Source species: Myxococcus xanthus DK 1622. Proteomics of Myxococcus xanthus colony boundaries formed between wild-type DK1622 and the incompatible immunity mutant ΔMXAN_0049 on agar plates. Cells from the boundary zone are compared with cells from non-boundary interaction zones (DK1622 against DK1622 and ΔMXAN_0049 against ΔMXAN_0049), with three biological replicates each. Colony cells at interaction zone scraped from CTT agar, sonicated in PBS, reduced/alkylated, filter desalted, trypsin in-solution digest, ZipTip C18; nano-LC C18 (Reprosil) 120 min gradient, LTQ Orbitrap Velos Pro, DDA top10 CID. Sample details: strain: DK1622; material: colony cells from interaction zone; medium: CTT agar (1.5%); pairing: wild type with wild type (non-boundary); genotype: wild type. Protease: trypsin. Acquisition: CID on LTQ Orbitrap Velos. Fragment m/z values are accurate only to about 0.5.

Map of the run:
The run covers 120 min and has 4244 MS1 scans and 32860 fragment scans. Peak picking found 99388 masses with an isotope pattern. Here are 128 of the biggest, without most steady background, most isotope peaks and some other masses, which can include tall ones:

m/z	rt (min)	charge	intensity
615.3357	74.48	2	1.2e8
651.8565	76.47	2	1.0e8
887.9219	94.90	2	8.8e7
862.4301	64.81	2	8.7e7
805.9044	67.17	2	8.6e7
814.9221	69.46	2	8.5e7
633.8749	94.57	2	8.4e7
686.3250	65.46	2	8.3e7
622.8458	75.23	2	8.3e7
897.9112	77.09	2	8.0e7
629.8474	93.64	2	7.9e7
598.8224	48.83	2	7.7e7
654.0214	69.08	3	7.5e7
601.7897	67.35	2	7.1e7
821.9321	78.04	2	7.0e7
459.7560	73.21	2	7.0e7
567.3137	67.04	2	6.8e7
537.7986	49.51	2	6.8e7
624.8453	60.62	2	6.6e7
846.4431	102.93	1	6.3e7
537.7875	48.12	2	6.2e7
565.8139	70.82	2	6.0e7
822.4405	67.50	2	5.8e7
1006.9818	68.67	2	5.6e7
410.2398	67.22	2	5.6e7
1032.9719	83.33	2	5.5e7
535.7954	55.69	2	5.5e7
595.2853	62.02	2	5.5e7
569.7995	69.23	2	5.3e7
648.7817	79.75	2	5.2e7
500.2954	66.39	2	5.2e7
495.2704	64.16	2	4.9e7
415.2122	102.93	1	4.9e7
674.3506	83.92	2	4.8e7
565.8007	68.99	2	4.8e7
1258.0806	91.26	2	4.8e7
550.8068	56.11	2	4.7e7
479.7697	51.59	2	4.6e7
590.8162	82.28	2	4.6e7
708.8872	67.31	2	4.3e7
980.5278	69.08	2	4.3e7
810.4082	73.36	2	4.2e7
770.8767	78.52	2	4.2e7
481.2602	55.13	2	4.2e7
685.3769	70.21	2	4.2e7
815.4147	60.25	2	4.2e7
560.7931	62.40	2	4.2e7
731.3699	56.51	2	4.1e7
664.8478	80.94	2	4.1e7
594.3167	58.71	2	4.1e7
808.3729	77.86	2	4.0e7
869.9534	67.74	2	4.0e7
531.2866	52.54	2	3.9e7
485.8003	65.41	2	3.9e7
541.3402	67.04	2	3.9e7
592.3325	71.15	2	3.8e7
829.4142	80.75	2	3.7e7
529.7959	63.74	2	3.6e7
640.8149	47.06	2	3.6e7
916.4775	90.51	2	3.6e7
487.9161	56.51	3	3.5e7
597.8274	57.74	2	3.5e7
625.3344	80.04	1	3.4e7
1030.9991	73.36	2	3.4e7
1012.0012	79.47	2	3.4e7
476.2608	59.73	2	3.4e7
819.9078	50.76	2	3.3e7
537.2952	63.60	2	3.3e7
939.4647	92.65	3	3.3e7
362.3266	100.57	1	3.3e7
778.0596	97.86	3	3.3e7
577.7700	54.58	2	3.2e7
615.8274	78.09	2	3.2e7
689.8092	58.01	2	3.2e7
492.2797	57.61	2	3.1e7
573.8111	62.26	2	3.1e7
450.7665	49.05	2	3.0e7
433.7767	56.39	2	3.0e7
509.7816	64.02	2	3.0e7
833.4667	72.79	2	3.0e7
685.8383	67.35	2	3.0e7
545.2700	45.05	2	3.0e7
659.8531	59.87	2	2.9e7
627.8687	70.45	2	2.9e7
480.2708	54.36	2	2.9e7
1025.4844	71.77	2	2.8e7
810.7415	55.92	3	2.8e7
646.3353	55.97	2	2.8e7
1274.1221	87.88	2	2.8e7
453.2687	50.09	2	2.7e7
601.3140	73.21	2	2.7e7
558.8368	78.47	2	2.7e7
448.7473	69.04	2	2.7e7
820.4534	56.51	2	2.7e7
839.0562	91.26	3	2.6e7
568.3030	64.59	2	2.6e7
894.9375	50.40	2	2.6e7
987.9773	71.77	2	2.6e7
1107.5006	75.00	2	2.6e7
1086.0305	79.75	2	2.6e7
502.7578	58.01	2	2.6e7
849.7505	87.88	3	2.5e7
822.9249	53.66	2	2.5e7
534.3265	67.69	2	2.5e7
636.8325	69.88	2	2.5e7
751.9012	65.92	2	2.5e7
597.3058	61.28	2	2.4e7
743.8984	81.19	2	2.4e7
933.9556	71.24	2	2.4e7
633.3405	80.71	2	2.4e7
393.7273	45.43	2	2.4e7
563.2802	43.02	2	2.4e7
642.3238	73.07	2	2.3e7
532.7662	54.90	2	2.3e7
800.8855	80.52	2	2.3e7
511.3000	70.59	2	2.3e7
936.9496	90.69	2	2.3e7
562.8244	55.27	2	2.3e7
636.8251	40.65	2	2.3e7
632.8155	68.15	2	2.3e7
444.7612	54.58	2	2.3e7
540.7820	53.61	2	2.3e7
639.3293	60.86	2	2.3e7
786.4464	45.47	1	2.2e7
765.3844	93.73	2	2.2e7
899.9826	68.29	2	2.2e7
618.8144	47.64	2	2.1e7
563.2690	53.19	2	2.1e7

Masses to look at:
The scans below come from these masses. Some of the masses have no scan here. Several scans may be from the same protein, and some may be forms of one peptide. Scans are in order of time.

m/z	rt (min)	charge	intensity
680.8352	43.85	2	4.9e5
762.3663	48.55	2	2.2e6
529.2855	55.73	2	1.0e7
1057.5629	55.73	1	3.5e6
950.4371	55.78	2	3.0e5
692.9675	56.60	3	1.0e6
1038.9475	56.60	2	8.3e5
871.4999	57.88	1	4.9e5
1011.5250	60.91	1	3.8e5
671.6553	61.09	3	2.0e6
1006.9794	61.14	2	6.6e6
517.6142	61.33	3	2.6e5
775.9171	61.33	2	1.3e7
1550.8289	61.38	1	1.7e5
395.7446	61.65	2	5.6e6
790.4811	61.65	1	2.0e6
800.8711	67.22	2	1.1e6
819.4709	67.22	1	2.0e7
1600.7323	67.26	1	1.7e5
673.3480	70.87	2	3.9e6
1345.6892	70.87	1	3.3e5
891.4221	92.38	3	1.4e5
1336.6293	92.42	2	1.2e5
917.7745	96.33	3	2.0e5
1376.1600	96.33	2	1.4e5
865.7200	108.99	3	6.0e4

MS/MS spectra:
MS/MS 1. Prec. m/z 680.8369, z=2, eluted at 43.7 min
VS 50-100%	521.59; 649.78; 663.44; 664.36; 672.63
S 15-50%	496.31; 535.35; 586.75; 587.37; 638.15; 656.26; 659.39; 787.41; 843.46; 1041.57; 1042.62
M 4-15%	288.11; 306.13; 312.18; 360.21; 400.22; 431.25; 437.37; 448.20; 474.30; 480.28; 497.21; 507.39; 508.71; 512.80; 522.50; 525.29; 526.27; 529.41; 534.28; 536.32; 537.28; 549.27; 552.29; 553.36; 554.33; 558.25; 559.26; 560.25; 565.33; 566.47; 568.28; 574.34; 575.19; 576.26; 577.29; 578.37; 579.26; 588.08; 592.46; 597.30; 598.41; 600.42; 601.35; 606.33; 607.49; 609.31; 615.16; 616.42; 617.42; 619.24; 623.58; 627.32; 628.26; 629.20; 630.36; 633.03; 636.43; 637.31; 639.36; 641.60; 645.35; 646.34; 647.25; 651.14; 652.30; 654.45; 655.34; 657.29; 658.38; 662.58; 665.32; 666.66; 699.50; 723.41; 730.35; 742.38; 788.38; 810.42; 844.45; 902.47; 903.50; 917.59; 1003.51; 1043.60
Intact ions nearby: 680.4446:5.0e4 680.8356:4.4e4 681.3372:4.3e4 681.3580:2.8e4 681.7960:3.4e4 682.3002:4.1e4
Plausible peptides:
#1 TSMPTGVGAQAANR, 99%
Fragment annotation: y3 at 360.21, y4 at 431.25, y11 2+ at 521.59, y5 at 559.26, y5 13C at 560.25, b6 at 575.19, y12 2+ at 586.75, y6 at 630.36, b7-H2O at 656.26, b7-H2O 13C at 657.29, y9 at 843.46, y9 13C at 844.45, y11 at 1041.57, y11 13C at 1042.62

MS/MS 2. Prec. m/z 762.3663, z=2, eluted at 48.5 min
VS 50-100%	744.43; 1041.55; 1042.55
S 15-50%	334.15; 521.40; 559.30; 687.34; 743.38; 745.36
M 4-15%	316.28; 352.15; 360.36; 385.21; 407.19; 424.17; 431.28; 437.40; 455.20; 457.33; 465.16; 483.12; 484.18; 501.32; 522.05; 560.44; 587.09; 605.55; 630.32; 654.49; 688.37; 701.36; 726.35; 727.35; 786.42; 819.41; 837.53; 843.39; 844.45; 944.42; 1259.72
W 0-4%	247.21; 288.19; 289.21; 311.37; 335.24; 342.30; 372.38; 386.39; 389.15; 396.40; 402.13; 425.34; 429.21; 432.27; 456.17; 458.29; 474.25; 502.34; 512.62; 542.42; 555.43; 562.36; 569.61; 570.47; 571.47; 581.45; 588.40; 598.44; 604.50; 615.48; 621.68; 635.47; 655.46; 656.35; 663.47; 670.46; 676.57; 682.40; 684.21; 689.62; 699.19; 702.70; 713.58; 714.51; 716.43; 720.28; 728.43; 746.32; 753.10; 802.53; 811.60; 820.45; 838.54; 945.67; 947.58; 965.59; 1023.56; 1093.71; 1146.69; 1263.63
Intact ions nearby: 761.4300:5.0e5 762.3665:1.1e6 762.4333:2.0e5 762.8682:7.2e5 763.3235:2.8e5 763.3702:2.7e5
Compared with scan 1, the neutral mass is about 163.06 Da heavier. Recurring here: scan 1's y4, y5, y6, y9, y11, y11 2+ and y12 2+.
Plausible peptides:
#1 YTSMPTGVGAQAANR, 99%
Fragment annotation: b2-H2O at 247.21, y2 at 289.21, b3-H2O at 334.15, b3 at 352.15, y4 at 431.28, a4 at 455.20, b4-H2O at 465.16, b4 at 483.12, y11 2+ at 521.40, y5 at 559.30, y5 13C at 560.44, y12 2+ at 587.09, y6 at 630.32, y7 at 687.34, y7 13C at 688.37, b7-H2O at 720.28, y8 at 786.42, b8-H2O at 819.41, b8-H2O 13C at 820.45, y9 at 843.39, y9 13C at 844.45, y10 at 944.42, y11-H2O at 1023.56, y11 at 1041.55, y11 13C at 1042.55

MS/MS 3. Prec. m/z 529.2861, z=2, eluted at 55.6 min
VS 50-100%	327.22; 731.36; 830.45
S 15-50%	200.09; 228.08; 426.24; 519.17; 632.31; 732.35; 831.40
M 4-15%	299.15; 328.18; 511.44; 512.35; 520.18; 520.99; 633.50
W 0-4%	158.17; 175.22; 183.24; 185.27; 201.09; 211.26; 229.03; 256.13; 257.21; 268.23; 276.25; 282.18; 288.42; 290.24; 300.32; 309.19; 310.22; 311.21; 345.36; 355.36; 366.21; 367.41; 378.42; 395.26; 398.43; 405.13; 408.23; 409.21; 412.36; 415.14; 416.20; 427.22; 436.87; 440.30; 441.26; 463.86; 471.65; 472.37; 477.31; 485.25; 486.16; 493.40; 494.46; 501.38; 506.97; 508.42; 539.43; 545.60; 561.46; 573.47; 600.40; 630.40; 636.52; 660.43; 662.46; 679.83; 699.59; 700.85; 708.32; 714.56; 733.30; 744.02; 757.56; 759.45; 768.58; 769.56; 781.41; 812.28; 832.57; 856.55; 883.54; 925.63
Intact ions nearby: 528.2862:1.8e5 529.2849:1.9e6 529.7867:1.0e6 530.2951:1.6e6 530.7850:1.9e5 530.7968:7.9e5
Plausible peptides:
#1 NLVVLNDDR, 99%
Fragment annotation: y1 at 175.22, a2 at 200.09, b2-NH3 at 211.26, b2 at 228.08, y2 at 290.24, a3 at 299.15, b3-H2O at 309.19, b3 at 327.22, y3 at 405.13, b4-NH3 at 409.21, b4 at 426.24, b4 13C at 427.22, y8 2+ at 472.37, a5 at 511.44, y4 at 519.17, y4 13C at 520.18, b5 at 539.43, y5 at 632.31, y5 13C at 633.50, y6 at 731.36, y6 13C at 732.35, y7 at 830.45, y7 13C at 831.40

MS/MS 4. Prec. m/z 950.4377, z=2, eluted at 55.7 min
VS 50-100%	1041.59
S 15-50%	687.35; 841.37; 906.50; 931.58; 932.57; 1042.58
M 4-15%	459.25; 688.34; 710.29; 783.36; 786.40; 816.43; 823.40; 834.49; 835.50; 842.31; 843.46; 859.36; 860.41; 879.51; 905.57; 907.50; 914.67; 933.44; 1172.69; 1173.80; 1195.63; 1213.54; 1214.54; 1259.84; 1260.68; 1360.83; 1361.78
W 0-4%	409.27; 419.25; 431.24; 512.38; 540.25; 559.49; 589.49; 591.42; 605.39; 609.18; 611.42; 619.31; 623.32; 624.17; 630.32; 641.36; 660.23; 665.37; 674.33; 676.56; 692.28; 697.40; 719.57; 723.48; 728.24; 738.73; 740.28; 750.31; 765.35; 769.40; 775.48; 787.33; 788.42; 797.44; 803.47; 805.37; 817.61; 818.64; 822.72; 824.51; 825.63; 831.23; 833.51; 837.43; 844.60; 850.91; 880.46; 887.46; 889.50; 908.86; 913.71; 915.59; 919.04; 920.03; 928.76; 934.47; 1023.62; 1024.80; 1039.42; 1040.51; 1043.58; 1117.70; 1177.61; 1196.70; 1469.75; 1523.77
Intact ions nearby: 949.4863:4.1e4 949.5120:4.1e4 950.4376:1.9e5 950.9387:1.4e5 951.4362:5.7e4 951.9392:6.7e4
Relative to scan 2, the neutral mass is about 376.14 Da heavier. Recurring here: that scan's y4, y6, y7, y8, y9 and y11. Moved by the same mass: that scan's b4 to 859.36 (b8 here).
Plausible peptides:
#1 MTSGYTSMPTGVGAQAANR, 99%
Fragment annotation: y4 at 431.24, b5 at 540.25, b6-H2O at 623.32, y6 at 630.32, b6 at 641.36, y7 at 687.35, y7 13C at 688.34, b7-H2O at 710.29, y8-NH3 at 769.40, y8 at 786.40, y8 13C at 787.33, b8-H2O at 841.37, b8-H2O 13C at 842.31, y9 at 843.46, y9 13C at 844.60, b8 at 859.36, b8 13C at 860.41, y11-H2O at 1023.62, b10-H2O at 1039.42, y11 at 1041.59, y11 13C at 1042.58, y12 at 1172.69, y12 13C at 1173.80, b12-H2O at 1195.63, b12-H2O 13C at 1196.70, b12 at 1213.54, b12 13C at 1214.54, y13 at 1259.84, y13 13C at 1260.68, y14 at 1360.83, y14 13C at 1361.78

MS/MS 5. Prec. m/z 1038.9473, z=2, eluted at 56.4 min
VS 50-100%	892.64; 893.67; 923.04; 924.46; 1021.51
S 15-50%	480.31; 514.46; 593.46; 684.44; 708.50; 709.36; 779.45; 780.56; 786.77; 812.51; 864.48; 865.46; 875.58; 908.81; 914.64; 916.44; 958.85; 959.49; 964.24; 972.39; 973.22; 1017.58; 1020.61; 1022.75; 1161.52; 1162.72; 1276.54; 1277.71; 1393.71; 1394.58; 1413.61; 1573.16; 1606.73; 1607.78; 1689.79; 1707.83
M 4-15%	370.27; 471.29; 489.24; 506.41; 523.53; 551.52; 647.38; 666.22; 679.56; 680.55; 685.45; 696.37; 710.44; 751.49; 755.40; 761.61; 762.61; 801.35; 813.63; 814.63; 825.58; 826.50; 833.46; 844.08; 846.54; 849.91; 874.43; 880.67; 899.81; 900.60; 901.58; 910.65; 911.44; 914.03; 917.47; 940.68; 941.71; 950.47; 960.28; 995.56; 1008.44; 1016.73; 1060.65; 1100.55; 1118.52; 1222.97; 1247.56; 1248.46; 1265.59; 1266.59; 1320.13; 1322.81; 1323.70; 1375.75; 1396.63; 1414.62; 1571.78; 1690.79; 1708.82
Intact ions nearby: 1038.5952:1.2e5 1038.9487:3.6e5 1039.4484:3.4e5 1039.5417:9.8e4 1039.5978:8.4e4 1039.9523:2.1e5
Plausible peptides:
#1 FNEDGTHDTTFGAGGVTHVD, 99%
Fragment annotation: y3 at 370.27, y4 at 471.29, y10 2+ at 480.31, b4-NH3 at 489.24, b4 at 506.41, b6-NH3 at 647.38, y7 at 684.44, y7 13C at 685.45, y8 at 755.40, b7 at 801.35, y9 at 812.51, y9 13C at 813.63, y17 2+ at 844.08, b8 at 916.44, b8 13C at 917.47, b18 2+ at 923.04, y10 at 959.49, b9 at 1017.58, y11 at 1060.65, b10-H2O at 1100.55, b10 at 1118.52, y12 at 1161.52, b11-H2O at 1247.56, b11-NH3 at 1248.46, b11 at 1265.59, y13 at 1276.54, y13 13C at 1277.71, b13-H2O at 1375.75, b13 at 1393.71, b13 13C at 1394.58, y14 at 1413.61, y14 13C at 1414.62, y16 at 1571.78, b16 at 1606.73, b16 13C at 1607.78, b17-H2O at 1689.79, b17 at 1707.83, b17 13C at 1708.82

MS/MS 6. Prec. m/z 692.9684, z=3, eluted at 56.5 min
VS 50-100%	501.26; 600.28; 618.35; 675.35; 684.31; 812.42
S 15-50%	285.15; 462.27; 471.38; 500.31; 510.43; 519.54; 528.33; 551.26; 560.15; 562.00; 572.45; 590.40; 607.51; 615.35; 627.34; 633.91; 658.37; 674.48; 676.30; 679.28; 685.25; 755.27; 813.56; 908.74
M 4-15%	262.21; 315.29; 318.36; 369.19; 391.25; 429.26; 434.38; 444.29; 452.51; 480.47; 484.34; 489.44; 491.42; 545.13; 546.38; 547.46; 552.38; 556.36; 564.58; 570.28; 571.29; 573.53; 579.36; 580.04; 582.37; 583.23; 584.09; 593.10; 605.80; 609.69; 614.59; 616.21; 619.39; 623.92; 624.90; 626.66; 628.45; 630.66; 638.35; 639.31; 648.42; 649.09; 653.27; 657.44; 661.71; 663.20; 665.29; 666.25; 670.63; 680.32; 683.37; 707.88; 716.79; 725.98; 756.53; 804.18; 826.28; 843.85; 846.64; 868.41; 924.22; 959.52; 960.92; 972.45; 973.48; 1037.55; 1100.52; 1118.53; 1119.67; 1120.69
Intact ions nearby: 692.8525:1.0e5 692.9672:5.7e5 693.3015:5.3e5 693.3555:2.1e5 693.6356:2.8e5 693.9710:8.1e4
Same neutral mass as scan 5, in a different charge state and at about the same time. The peaks in common include scan 5's b10, y7, y8, y9, y10, y10 2+ and y17 2+.
Plausible peptides:
#1 FNEDGTHDTTFGAGGVTHVD, 99%
Fragment annotation: b2 at 262.21, b3 at 391.25, y4 or y10-H2O 2+ at 471.38, y10 2+ at 480.47, y5 at 570.28, y6 at 627.34, y6 13C at 628.45, b12 2+ at 661.71, y7 at 684.31, y7 13C at 685.25, b14 2+ at 725.98, y8 at 755.27, y9 at 812.42, y9 13C at 813.56, y17 2+ at 843.85, y18 2+ at 908.74, y10 at 959.52, b19 2+ at 972.45, b10 at 1118.53, b10 13C at 1119.67

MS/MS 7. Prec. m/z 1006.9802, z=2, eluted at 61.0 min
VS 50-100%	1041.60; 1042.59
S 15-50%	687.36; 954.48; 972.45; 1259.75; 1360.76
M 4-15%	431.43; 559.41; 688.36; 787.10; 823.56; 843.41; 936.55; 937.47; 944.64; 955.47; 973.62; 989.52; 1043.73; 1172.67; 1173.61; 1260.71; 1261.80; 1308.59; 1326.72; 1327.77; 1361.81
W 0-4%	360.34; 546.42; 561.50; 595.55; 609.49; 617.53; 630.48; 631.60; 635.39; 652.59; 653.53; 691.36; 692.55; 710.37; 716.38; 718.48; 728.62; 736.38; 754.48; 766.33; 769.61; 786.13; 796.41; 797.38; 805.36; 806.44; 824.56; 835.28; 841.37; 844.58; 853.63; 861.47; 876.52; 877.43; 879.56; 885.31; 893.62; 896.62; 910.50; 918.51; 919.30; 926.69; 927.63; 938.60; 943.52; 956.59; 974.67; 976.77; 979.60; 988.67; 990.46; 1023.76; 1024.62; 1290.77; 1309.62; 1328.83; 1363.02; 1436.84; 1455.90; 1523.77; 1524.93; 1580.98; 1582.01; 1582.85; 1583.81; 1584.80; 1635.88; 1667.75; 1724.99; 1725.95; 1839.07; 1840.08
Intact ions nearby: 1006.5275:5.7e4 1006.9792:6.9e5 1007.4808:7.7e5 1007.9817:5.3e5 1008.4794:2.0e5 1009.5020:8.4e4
Relative to scan 4, this peptide measures about 113.09 Da heavier. Recurring here: that scan's y4, y7, y9, y11, y12, y13 and y14. Moved by the same mass: scan 4's b6 to 754.48 (b7 here), b8 to 972.45 (b9 here), b12 to 1326.72 (b13 here).
Plausible peptides:
#1 IMTSGYTSMPTGVGAQAANR, 99%
Fragment annotation: y3 at 360.34, y4 at 431.43, y5 at 559.41, b6-H2O at 635.39, y7 at 687.36, y7 13C at 688.36, b7-H2O at 736.38, b7 at 754.48, b8-H2O at 823.56, b8-H2O 13C at 824.56, b8 at 841.37, y9 at 843.41, y9 13C at 844.58, b9-H2O at 954.48, b9-H2O 13C at 955.47, b9 at 972.45, b9 13C at 973.62, y11-NH3 at 1024.62, y11 at 1041.60, y11 13C at 1042.59, y12 at 1172.67, y12 13C at 1173.61, y13 at 1259.75, y13 13C at 1260.71, b13-H2O at 1308.59, b13-H2O 13C at 1309.62, b13 at 1326.72, b13 13C at 1327.77, y14 at 1360.76, y14 13C at 1361.81, y15 at 1523.77, y15 13C at 1524.93, y16 at 1580.98, y16 13C at 1582.01, b16 at 1582.85, b16 13C at 1583.81, b18 at 1724.99, b18 13C at 1725.95, b19 at 1839.07, b19 13C at 1840.08

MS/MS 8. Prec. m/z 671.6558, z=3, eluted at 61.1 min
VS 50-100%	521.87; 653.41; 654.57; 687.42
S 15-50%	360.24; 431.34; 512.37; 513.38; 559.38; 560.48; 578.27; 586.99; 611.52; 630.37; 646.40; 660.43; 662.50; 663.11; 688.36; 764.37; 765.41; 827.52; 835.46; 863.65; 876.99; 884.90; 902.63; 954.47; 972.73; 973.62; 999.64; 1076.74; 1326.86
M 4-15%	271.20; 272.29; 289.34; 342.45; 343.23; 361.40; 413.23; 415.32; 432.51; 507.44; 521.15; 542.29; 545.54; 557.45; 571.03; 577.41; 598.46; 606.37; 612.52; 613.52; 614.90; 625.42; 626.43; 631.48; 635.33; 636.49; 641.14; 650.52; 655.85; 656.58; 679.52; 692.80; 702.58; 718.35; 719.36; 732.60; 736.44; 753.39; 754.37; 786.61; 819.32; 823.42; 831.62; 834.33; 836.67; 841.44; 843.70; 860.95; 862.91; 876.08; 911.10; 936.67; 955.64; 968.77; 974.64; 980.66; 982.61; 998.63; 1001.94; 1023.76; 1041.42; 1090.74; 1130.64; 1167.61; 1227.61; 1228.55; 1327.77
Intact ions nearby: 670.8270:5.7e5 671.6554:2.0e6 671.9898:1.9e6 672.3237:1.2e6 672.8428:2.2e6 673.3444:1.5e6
Same neutral mass as scan 7, at another charge and at about the same time. The peaks in common include scan 7's b7, b8, y3, y4, y5 and y7.
Plausible peptides:
#1 IMTSGYTSMPTGVGAQAANR, 99%
Fragment annotation: y2-H2O at 271.20, y2 at 289.34, y3-NH3 at 343.23, y3 at 360.24, y3 13C at 361.40, b4-H2O at 415.32, y4 at 431.34, y4 13C at 432.51, y5 at 559.38, y5 13C at 560.48, y12 2+ at 586.99, a6 at 625.42, y6 at 630.37, y6 13C at 631.48, b6-H2O at 635.33, b6 at 653.41, y7 at 687.42, y7 13C at 688.36, b7-H2O at 736.44, b7 at 754.37, y8 at 786.61, b8-H2O at 823.42, b17 2+ at 827.52, b8 at 841.44, b18 2+ at 862.91, b19-H2O 2+ at 911.10, b9-H2O at 954.47, b9-H2O 13C at 955.64, b12 at 1227.61

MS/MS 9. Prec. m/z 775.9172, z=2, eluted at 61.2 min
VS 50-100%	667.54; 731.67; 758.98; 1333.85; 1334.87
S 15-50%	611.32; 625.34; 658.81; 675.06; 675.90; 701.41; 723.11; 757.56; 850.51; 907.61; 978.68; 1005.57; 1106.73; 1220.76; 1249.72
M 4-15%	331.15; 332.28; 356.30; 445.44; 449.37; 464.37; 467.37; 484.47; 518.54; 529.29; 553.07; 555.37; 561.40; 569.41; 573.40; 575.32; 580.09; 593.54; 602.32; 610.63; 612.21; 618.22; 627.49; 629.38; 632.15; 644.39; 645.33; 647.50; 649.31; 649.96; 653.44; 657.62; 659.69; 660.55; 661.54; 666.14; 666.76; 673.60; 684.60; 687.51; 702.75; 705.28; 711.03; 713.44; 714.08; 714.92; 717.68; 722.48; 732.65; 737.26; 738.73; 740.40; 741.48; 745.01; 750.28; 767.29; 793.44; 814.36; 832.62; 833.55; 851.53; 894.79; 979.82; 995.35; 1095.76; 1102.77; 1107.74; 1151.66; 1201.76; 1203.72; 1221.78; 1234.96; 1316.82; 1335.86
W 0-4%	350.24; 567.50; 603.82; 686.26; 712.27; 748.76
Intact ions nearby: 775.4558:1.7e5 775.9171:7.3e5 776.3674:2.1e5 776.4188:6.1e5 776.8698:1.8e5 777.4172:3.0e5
Plausible peptides:
#1 VLHVGSGSLGAQNIQA, 99%
Fragment annotation: b3 at 350.24, y4 at 445.44, b4 at 449.37, y5-H2O at 555.37, y5 at 573.40, b6 at 593.54, y6-NH3 at 627.49, y6 at 644.39, b14 2+ at 667.54, y7 at 701.41, y15-H2O 2+ at 717.68, b15 2+ at 731.67, b9-H2O at 832.62, b9-H2O 13C at 833.55, b9 at 850.51, b9 13C at 851.53, b10 at 907.61, b11 at 978.68, b11 13C at 979.82, b12 at 1106.73, b12 13C at 1107.74, y13 at 1201.76, b13-NH3 at 1203.72, b13 at 1220.76, b13 13C at 1221.78, b14-NH3 at 1316.82, b14 at 1333.85, b14 13C at 1334.87

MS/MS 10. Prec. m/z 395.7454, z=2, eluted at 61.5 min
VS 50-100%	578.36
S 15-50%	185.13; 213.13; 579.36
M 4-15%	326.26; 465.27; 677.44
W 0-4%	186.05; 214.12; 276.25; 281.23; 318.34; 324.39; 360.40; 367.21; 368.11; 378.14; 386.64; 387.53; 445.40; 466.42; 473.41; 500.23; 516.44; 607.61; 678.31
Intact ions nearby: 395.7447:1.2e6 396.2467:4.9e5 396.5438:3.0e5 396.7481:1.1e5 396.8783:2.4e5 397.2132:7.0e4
Plausible peptides:
#1 IVLFGNK, 99%
Fragment annotation: a2 at 185.13, b2 at 213.13, y3 at 318.34, b3 at 326.26, y4 at 465.27, y4 13C at 466.42, b4 at 473.41, y5 at 578.36, y5 13C at 579.36, y6 at 677.44, y6 13C at 678.31

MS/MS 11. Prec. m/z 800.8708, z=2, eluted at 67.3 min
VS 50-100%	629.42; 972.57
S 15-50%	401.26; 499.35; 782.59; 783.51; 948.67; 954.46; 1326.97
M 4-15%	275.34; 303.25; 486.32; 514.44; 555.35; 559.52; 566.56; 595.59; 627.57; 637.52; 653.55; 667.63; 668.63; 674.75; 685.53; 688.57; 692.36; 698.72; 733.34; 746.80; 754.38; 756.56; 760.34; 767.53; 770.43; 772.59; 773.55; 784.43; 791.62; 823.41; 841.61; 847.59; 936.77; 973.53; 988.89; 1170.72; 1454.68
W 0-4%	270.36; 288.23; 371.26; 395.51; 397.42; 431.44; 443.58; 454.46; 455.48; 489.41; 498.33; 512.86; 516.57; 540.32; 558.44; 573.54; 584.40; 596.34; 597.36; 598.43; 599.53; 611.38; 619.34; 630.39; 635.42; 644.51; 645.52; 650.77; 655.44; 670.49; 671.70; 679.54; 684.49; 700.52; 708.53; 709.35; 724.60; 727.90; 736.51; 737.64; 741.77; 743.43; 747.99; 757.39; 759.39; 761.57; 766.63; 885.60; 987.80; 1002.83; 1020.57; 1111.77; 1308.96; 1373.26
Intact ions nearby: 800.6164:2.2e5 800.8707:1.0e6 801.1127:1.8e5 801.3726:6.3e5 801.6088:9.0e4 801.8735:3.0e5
Compared with scan 8, the neutral mass is about 412.22 Da lighter. Shared peaks include scan 8's b6, b7 and b8. Shifted by that mass: scan 8's y7 to 275.34 (y3 here).
Plausible peptides:
#1 IMTSGYTSMPTGVGAQ, 99%
Fragment annotation: y3 at 275.34, y5 at 431.44, y6-H2O at 514.44, y7 at 629.42, y7 13C at 630.39, b6-H2O at 635.42, b6 at 653.55, b7-H2O at 736.51, b7 at 754.38, y8 at 760.34, b8-H2O at 823.41, b8 at 841.61, y9 at 847.59, y10 at 948.67, b9-H2O at 954.46, b9 at 972.57, b9 13C at 973.53, y11 at 1111.77, b11 at 1170.72, b13 at 1326.97

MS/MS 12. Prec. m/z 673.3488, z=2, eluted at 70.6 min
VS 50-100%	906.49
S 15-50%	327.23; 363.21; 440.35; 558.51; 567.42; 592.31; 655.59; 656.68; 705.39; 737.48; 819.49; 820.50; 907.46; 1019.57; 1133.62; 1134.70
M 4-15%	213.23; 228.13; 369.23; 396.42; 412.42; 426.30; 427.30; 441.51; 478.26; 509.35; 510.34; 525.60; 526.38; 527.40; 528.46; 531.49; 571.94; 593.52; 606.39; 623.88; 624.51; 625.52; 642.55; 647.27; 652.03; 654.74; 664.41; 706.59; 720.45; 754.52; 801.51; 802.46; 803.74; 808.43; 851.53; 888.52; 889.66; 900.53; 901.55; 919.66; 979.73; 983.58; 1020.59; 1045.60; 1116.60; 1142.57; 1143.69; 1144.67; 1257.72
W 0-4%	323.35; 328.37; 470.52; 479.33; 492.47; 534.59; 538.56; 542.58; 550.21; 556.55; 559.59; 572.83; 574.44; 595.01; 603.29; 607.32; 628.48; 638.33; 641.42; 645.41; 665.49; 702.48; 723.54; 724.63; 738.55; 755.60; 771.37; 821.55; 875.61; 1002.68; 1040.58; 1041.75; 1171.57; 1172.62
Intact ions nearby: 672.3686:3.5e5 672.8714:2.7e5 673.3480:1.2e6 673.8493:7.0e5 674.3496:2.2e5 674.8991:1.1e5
Plausible peptides:
#1 VLNLSNLNDGMR, 99%
Fragment annotation: b2 at 213.23, b3 at 327.23, y3 at 363.21, a4 at 412.42, b4 at 440.35, b4 13C at 441.51, y4 at 478.26, y4 13C at 479.33, b5-H2O at 509.35, b5 at 527.40, b5 13C at 528.46, y10-H2O 2+ at 558.51, y10 2+ at 567.42, y5 at 592.31, y11 2+ at 623.88, b6 at 641.42, prec-H2O 2+ at 664.41, y6 at 705.39, b7-NH3 at 737.48, b7-NH3 13C at 738.55, b7 at 754.52, b7 13C at 755.60, y7-H2O at 801.51, y7-NH3 at 802.46, y7 at 819.49, y7 13C at 820.50, b8-NH3 at 851.53, y8-H2O at 888.52, y8 at 906.49, y8 13C at 907.46, b9 at 983.58, y9 at 1019.57, y9 13C at 1020.59, b10 at 1040.58, y10-NH3 at 1116.60, y10 at 1133.62, y10 13C at 1134.70, b11 at 1171.57

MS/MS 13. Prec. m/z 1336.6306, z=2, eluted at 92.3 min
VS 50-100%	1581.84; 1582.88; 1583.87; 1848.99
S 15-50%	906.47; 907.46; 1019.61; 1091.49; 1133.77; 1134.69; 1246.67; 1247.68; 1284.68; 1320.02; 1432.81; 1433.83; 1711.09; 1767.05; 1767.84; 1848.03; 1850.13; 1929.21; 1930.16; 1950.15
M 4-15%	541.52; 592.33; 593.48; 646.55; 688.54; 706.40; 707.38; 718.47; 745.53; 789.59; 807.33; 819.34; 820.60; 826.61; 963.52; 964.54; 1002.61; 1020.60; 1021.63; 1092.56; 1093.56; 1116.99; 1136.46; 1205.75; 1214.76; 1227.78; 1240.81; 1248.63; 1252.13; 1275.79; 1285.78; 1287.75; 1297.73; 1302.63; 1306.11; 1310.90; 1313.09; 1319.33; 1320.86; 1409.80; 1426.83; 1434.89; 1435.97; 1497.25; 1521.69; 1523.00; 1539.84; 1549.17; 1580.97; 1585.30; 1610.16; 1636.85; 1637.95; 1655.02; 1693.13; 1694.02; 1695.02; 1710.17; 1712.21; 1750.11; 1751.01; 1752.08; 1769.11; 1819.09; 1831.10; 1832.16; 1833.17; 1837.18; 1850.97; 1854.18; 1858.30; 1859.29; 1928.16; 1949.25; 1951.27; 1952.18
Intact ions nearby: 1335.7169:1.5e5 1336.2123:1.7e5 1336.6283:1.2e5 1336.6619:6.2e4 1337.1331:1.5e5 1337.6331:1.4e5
Relative to scan 12, this peptide measures about 1326.56 Da heavier. Shared peaks include scan 12's y5, y8 and y9. Shifted by that mass: that scan's b2 to 1539.84 (b15 here), b4 to 1767.05 (b17 here), b5 to 1854.18 (b18 here).
Plausible peptides:
#1 TTFGSTETPNGFSVLNLSNLNDGMR, 99%
Fragment annotation: y5 at 592.33, y6-NH3 at 688.54, b7-H2O at 706.40, b8-H2O at 807.33, y7 or y15 2+ at 819.34, y8 at 906.47, y8 13C at 907.46, y9-NH3 at 1002.61, y9 at 1019.61, y9 13C at 1020.60, b11 at 1093.56, y10 or y21 2+ at 1133.77, y11 at 1246.67, b14-NH3 at 1409.80, b14 at 1426.83, y13 at 1432.81, y13 13C at 1433.83, b15-H2O at 1521.69, b15 at 1539.84, y15 or b16-NH3 at 1636.85, y16 at 1751.01, y16 13C at 1752.08, b17 at 1767.05, y17 at 1848.03, y17 13C at 1848.99, b18 at 1854.18

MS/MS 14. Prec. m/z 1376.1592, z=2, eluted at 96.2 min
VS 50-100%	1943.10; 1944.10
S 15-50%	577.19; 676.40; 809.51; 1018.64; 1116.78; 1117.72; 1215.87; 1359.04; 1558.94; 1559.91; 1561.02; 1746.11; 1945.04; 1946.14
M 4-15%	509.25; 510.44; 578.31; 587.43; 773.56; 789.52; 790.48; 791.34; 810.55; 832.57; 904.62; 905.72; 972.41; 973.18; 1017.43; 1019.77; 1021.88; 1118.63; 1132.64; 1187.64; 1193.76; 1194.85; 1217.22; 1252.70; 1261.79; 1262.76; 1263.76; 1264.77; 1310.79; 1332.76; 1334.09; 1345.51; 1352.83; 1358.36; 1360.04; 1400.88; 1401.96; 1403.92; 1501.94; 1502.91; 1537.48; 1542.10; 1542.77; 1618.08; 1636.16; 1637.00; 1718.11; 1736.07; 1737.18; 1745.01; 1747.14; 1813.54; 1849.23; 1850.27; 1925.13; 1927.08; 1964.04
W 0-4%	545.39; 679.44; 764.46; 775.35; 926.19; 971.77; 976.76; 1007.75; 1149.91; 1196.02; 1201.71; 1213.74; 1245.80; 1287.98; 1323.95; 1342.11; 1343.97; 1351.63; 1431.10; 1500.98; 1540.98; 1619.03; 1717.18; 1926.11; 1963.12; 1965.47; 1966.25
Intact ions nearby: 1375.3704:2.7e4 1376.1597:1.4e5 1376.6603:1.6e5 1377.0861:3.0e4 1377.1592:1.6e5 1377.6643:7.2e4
Plausible peptides:
#1 YTSTGALDPTWGTGGAVVLDLVGDDDR, 99%
Fragment annotation: y5 at 577.19, y5 13C at 578.31, y6 at 676.40, y7 at 789.52, y7 13C at 790.48, b8 at 809.51, b8 13C at 810.55, y8 at 904.62, y9 at 1017.43, y10 at 1116.78, b11 at 1193.76, b11 13C at 1194.85, y11 at 1215.87, b13 at 1351.63, y14 at 1400.88, y14 13C at 1401.96, y15 at 1501.94, y15 13C at 1502.91, y16-H2O at 1540.98, y16-H2O 13C at 1542.10, y16 at 1558.94, y17 at 1745.01, y19-H2O at 1925.13, y19 at 1943.10, b20 at 1963.12

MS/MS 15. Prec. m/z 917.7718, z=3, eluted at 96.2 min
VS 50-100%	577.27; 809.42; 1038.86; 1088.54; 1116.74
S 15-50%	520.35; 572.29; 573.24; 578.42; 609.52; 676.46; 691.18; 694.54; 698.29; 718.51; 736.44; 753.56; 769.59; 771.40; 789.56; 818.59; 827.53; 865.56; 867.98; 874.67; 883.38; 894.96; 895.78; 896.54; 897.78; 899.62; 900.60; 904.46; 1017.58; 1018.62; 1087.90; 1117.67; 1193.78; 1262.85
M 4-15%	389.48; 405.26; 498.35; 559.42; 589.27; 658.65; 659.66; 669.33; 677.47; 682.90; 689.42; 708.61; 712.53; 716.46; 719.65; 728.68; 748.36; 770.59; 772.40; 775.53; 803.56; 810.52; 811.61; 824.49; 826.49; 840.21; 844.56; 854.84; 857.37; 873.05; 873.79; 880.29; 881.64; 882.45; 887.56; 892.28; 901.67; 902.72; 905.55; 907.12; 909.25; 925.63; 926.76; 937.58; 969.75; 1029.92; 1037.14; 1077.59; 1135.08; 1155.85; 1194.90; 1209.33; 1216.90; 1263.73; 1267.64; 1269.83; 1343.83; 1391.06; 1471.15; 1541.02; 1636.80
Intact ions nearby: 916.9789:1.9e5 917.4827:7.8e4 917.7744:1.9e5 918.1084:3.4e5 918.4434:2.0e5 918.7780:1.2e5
Same neutral mass as scan 14, at another charge and at about the same time. The peaks in common include scan 14's b8, b11, y5, y7, y8 and y9.
Plausible peptides:
#1 YTSTGALDPTWGTGGAVVLDLVGDDDR, 99%
Fragment annotation: y3 at 405.26, y4 at 520.35, y5 at 577.27, y5 13C at 578.42, y6 or b13 2+ at 676.46, b7 at 694.54, y7 at 789.56, b8 at 809.42, b8 13C at 810.52, b17 2+ at 818.59, b18 2+ at 867.98, y17 2+ at 873.05, y8 at 904.46, y8 13C at 905.55, y9 at 1017.58, y9 13C at 1018.62, y20 2+ or b21-H2O 2+ at 1029.92, b21 2+ at 1038.86, b22 2+ at 1088.54, y10 or b23 2+ at 1116.74, b11 at 1193.78, b11 13C at 1194.90, y13 at 1343.83

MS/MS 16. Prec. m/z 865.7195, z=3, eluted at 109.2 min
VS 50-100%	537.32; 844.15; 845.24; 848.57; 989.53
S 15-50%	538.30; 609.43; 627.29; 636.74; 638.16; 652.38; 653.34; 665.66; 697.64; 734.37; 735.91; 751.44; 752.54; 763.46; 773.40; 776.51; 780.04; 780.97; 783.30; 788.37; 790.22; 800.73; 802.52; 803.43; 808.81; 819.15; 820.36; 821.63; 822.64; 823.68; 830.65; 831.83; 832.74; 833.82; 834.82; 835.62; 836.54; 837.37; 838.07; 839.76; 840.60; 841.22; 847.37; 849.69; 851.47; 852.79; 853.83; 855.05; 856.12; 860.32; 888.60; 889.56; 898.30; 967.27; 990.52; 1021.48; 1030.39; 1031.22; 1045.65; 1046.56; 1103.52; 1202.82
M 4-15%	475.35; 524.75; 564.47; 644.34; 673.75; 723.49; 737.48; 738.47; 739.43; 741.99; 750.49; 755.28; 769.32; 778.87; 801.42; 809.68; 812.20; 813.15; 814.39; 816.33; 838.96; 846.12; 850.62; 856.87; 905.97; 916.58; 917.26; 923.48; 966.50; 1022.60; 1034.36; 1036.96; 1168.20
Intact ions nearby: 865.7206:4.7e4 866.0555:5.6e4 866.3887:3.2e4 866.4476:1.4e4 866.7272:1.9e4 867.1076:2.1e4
Relative to scan 5, this peptide measures about 518.26 Da heavier. Shared peaks include that scan's b7. Moved by the same mass, divided by the ion's charge: that scan's y4 to 989.53 (y9 here), y10 2+ to 739.43 (y15 2+ here).
Plausible peptides:
#1 FNEDGTHDTTFGAGGVTHVDFGTGR, 99%
Fragment annotation: y5 at 537.32, y5 13C at 538.30, y6 at 652.38, y6 13C at 653.34, b13 2+ or y21 3+ at 697.64, y7-NH3 at 734.37, y15 2+ at 739.43, y7 at 751.44, y16 2+ at 790.22, b7 at 801.42, y19 2+ at 966.50, y9 at 989.53, y9 13C at 990.52, b20 2+ at 1030.39, y21 2+ at 1045.65

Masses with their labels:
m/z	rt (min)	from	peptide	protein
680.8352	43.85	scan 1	TSMPTGVGAQAANR	Conserved domain protein (Q1D2E4)
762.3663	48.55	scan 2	YTSMPTGVGAQAANR	Conserved domain protein (Q1D2E4)
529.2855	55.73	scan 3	NLVVLNDDR	Conserved domain protein (Q1D2E4)
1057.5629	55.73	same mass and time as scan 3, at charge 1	NLVVLNDDR	Conserved domain protein (Q1D2E4)
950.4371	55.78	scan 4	MTSGYTSMPTGVGAQAANR	Conserved domain protein (Q1D2E4)
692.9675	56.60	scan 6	FNEDGTHDTTFGAGGVTHVD	Conserved domain protein (Q1D2E4)
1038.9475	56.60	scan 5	FNEDGTHDTTFGAGGVTHVD	Conserved domain protein (Q1D2E4)
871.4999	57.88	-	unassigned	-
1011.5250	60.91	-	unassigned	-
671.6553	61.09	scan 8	IMTSGYTSMPTGVGAQAANR	Conserved domain protein (Q1D2E4)
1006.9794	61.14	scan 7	IMTSGYTSMPTGVGAQAANR	Conserved domain protein (Q1D2E4)
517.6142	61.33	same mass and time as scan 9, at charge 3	VLHVGSGSLGAQNIQA	Conserved domain protein (Q1D2E4)
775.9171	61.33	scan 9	VLHVGSGSLGAQNIQA	Conserved domain protein (Q1D2E4)
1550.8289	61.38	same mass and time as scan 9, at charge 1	VLHVGSGSLGAQNIQA	Conserved domain protein (Q1D2E4)
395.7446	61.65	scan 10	IVLFGNK	Conserved domain protein (Q1D2E4)
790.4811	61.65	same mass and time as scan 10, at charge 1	IVLFGNK	Conserved domain protein (Q1D2E4)
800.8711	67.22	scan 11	IMTSGYTSMPTGVGAQ	Conserved domain protein (Q1D2E4)
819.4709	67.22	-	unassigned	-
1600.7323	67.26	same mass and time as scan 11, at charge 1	IMTSGYTSMPTGVGAQ	Conserved domain protein (Q1D2E4)
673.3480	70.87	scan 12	VLNLSNLNDGMR	Conserved domain protein (Q1D2E4)
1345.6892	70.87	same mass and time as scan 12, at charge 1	VLNLSNLNDGMR	Conserved domain protein (Q1D2E4)
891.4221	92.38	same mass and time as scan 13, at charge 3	TTFGSTETPNGFSVLNLSNLNDGMR	Conserved domain protein (Q1D2E4)
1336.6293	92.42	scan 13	TTFGSTETPNGFSVLNLSNLNDGMR	Conserved domain protein (Q1D2E4)
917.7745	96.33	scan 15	YTSTGALDPTWGTGGAVVLDLVGDDDR	Conserved domain protein (Q1D2E4)
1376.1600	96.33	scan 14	YTSTGALDPTWGTGGAVVLDLVGDDDR	Conserved domain protein (Q1D2E4)
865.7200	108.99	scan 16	FNEDGTHDTTFGAGGVTHVDFGTGR	Conserved domain protein (Q1D2E4)

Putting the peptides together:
- Scans 1, 2, 3, 4, 5, 6, 7, 8, 9, 10, 11, 12, 13, 14, 15 and 16: 13 peptides of Conserved domain protein (MXAN_5024, Q1D2E4). These scans cover residues 71-95, 113-119, 143-167, 177-196, 270-296 and 299-323 of its 493 residues.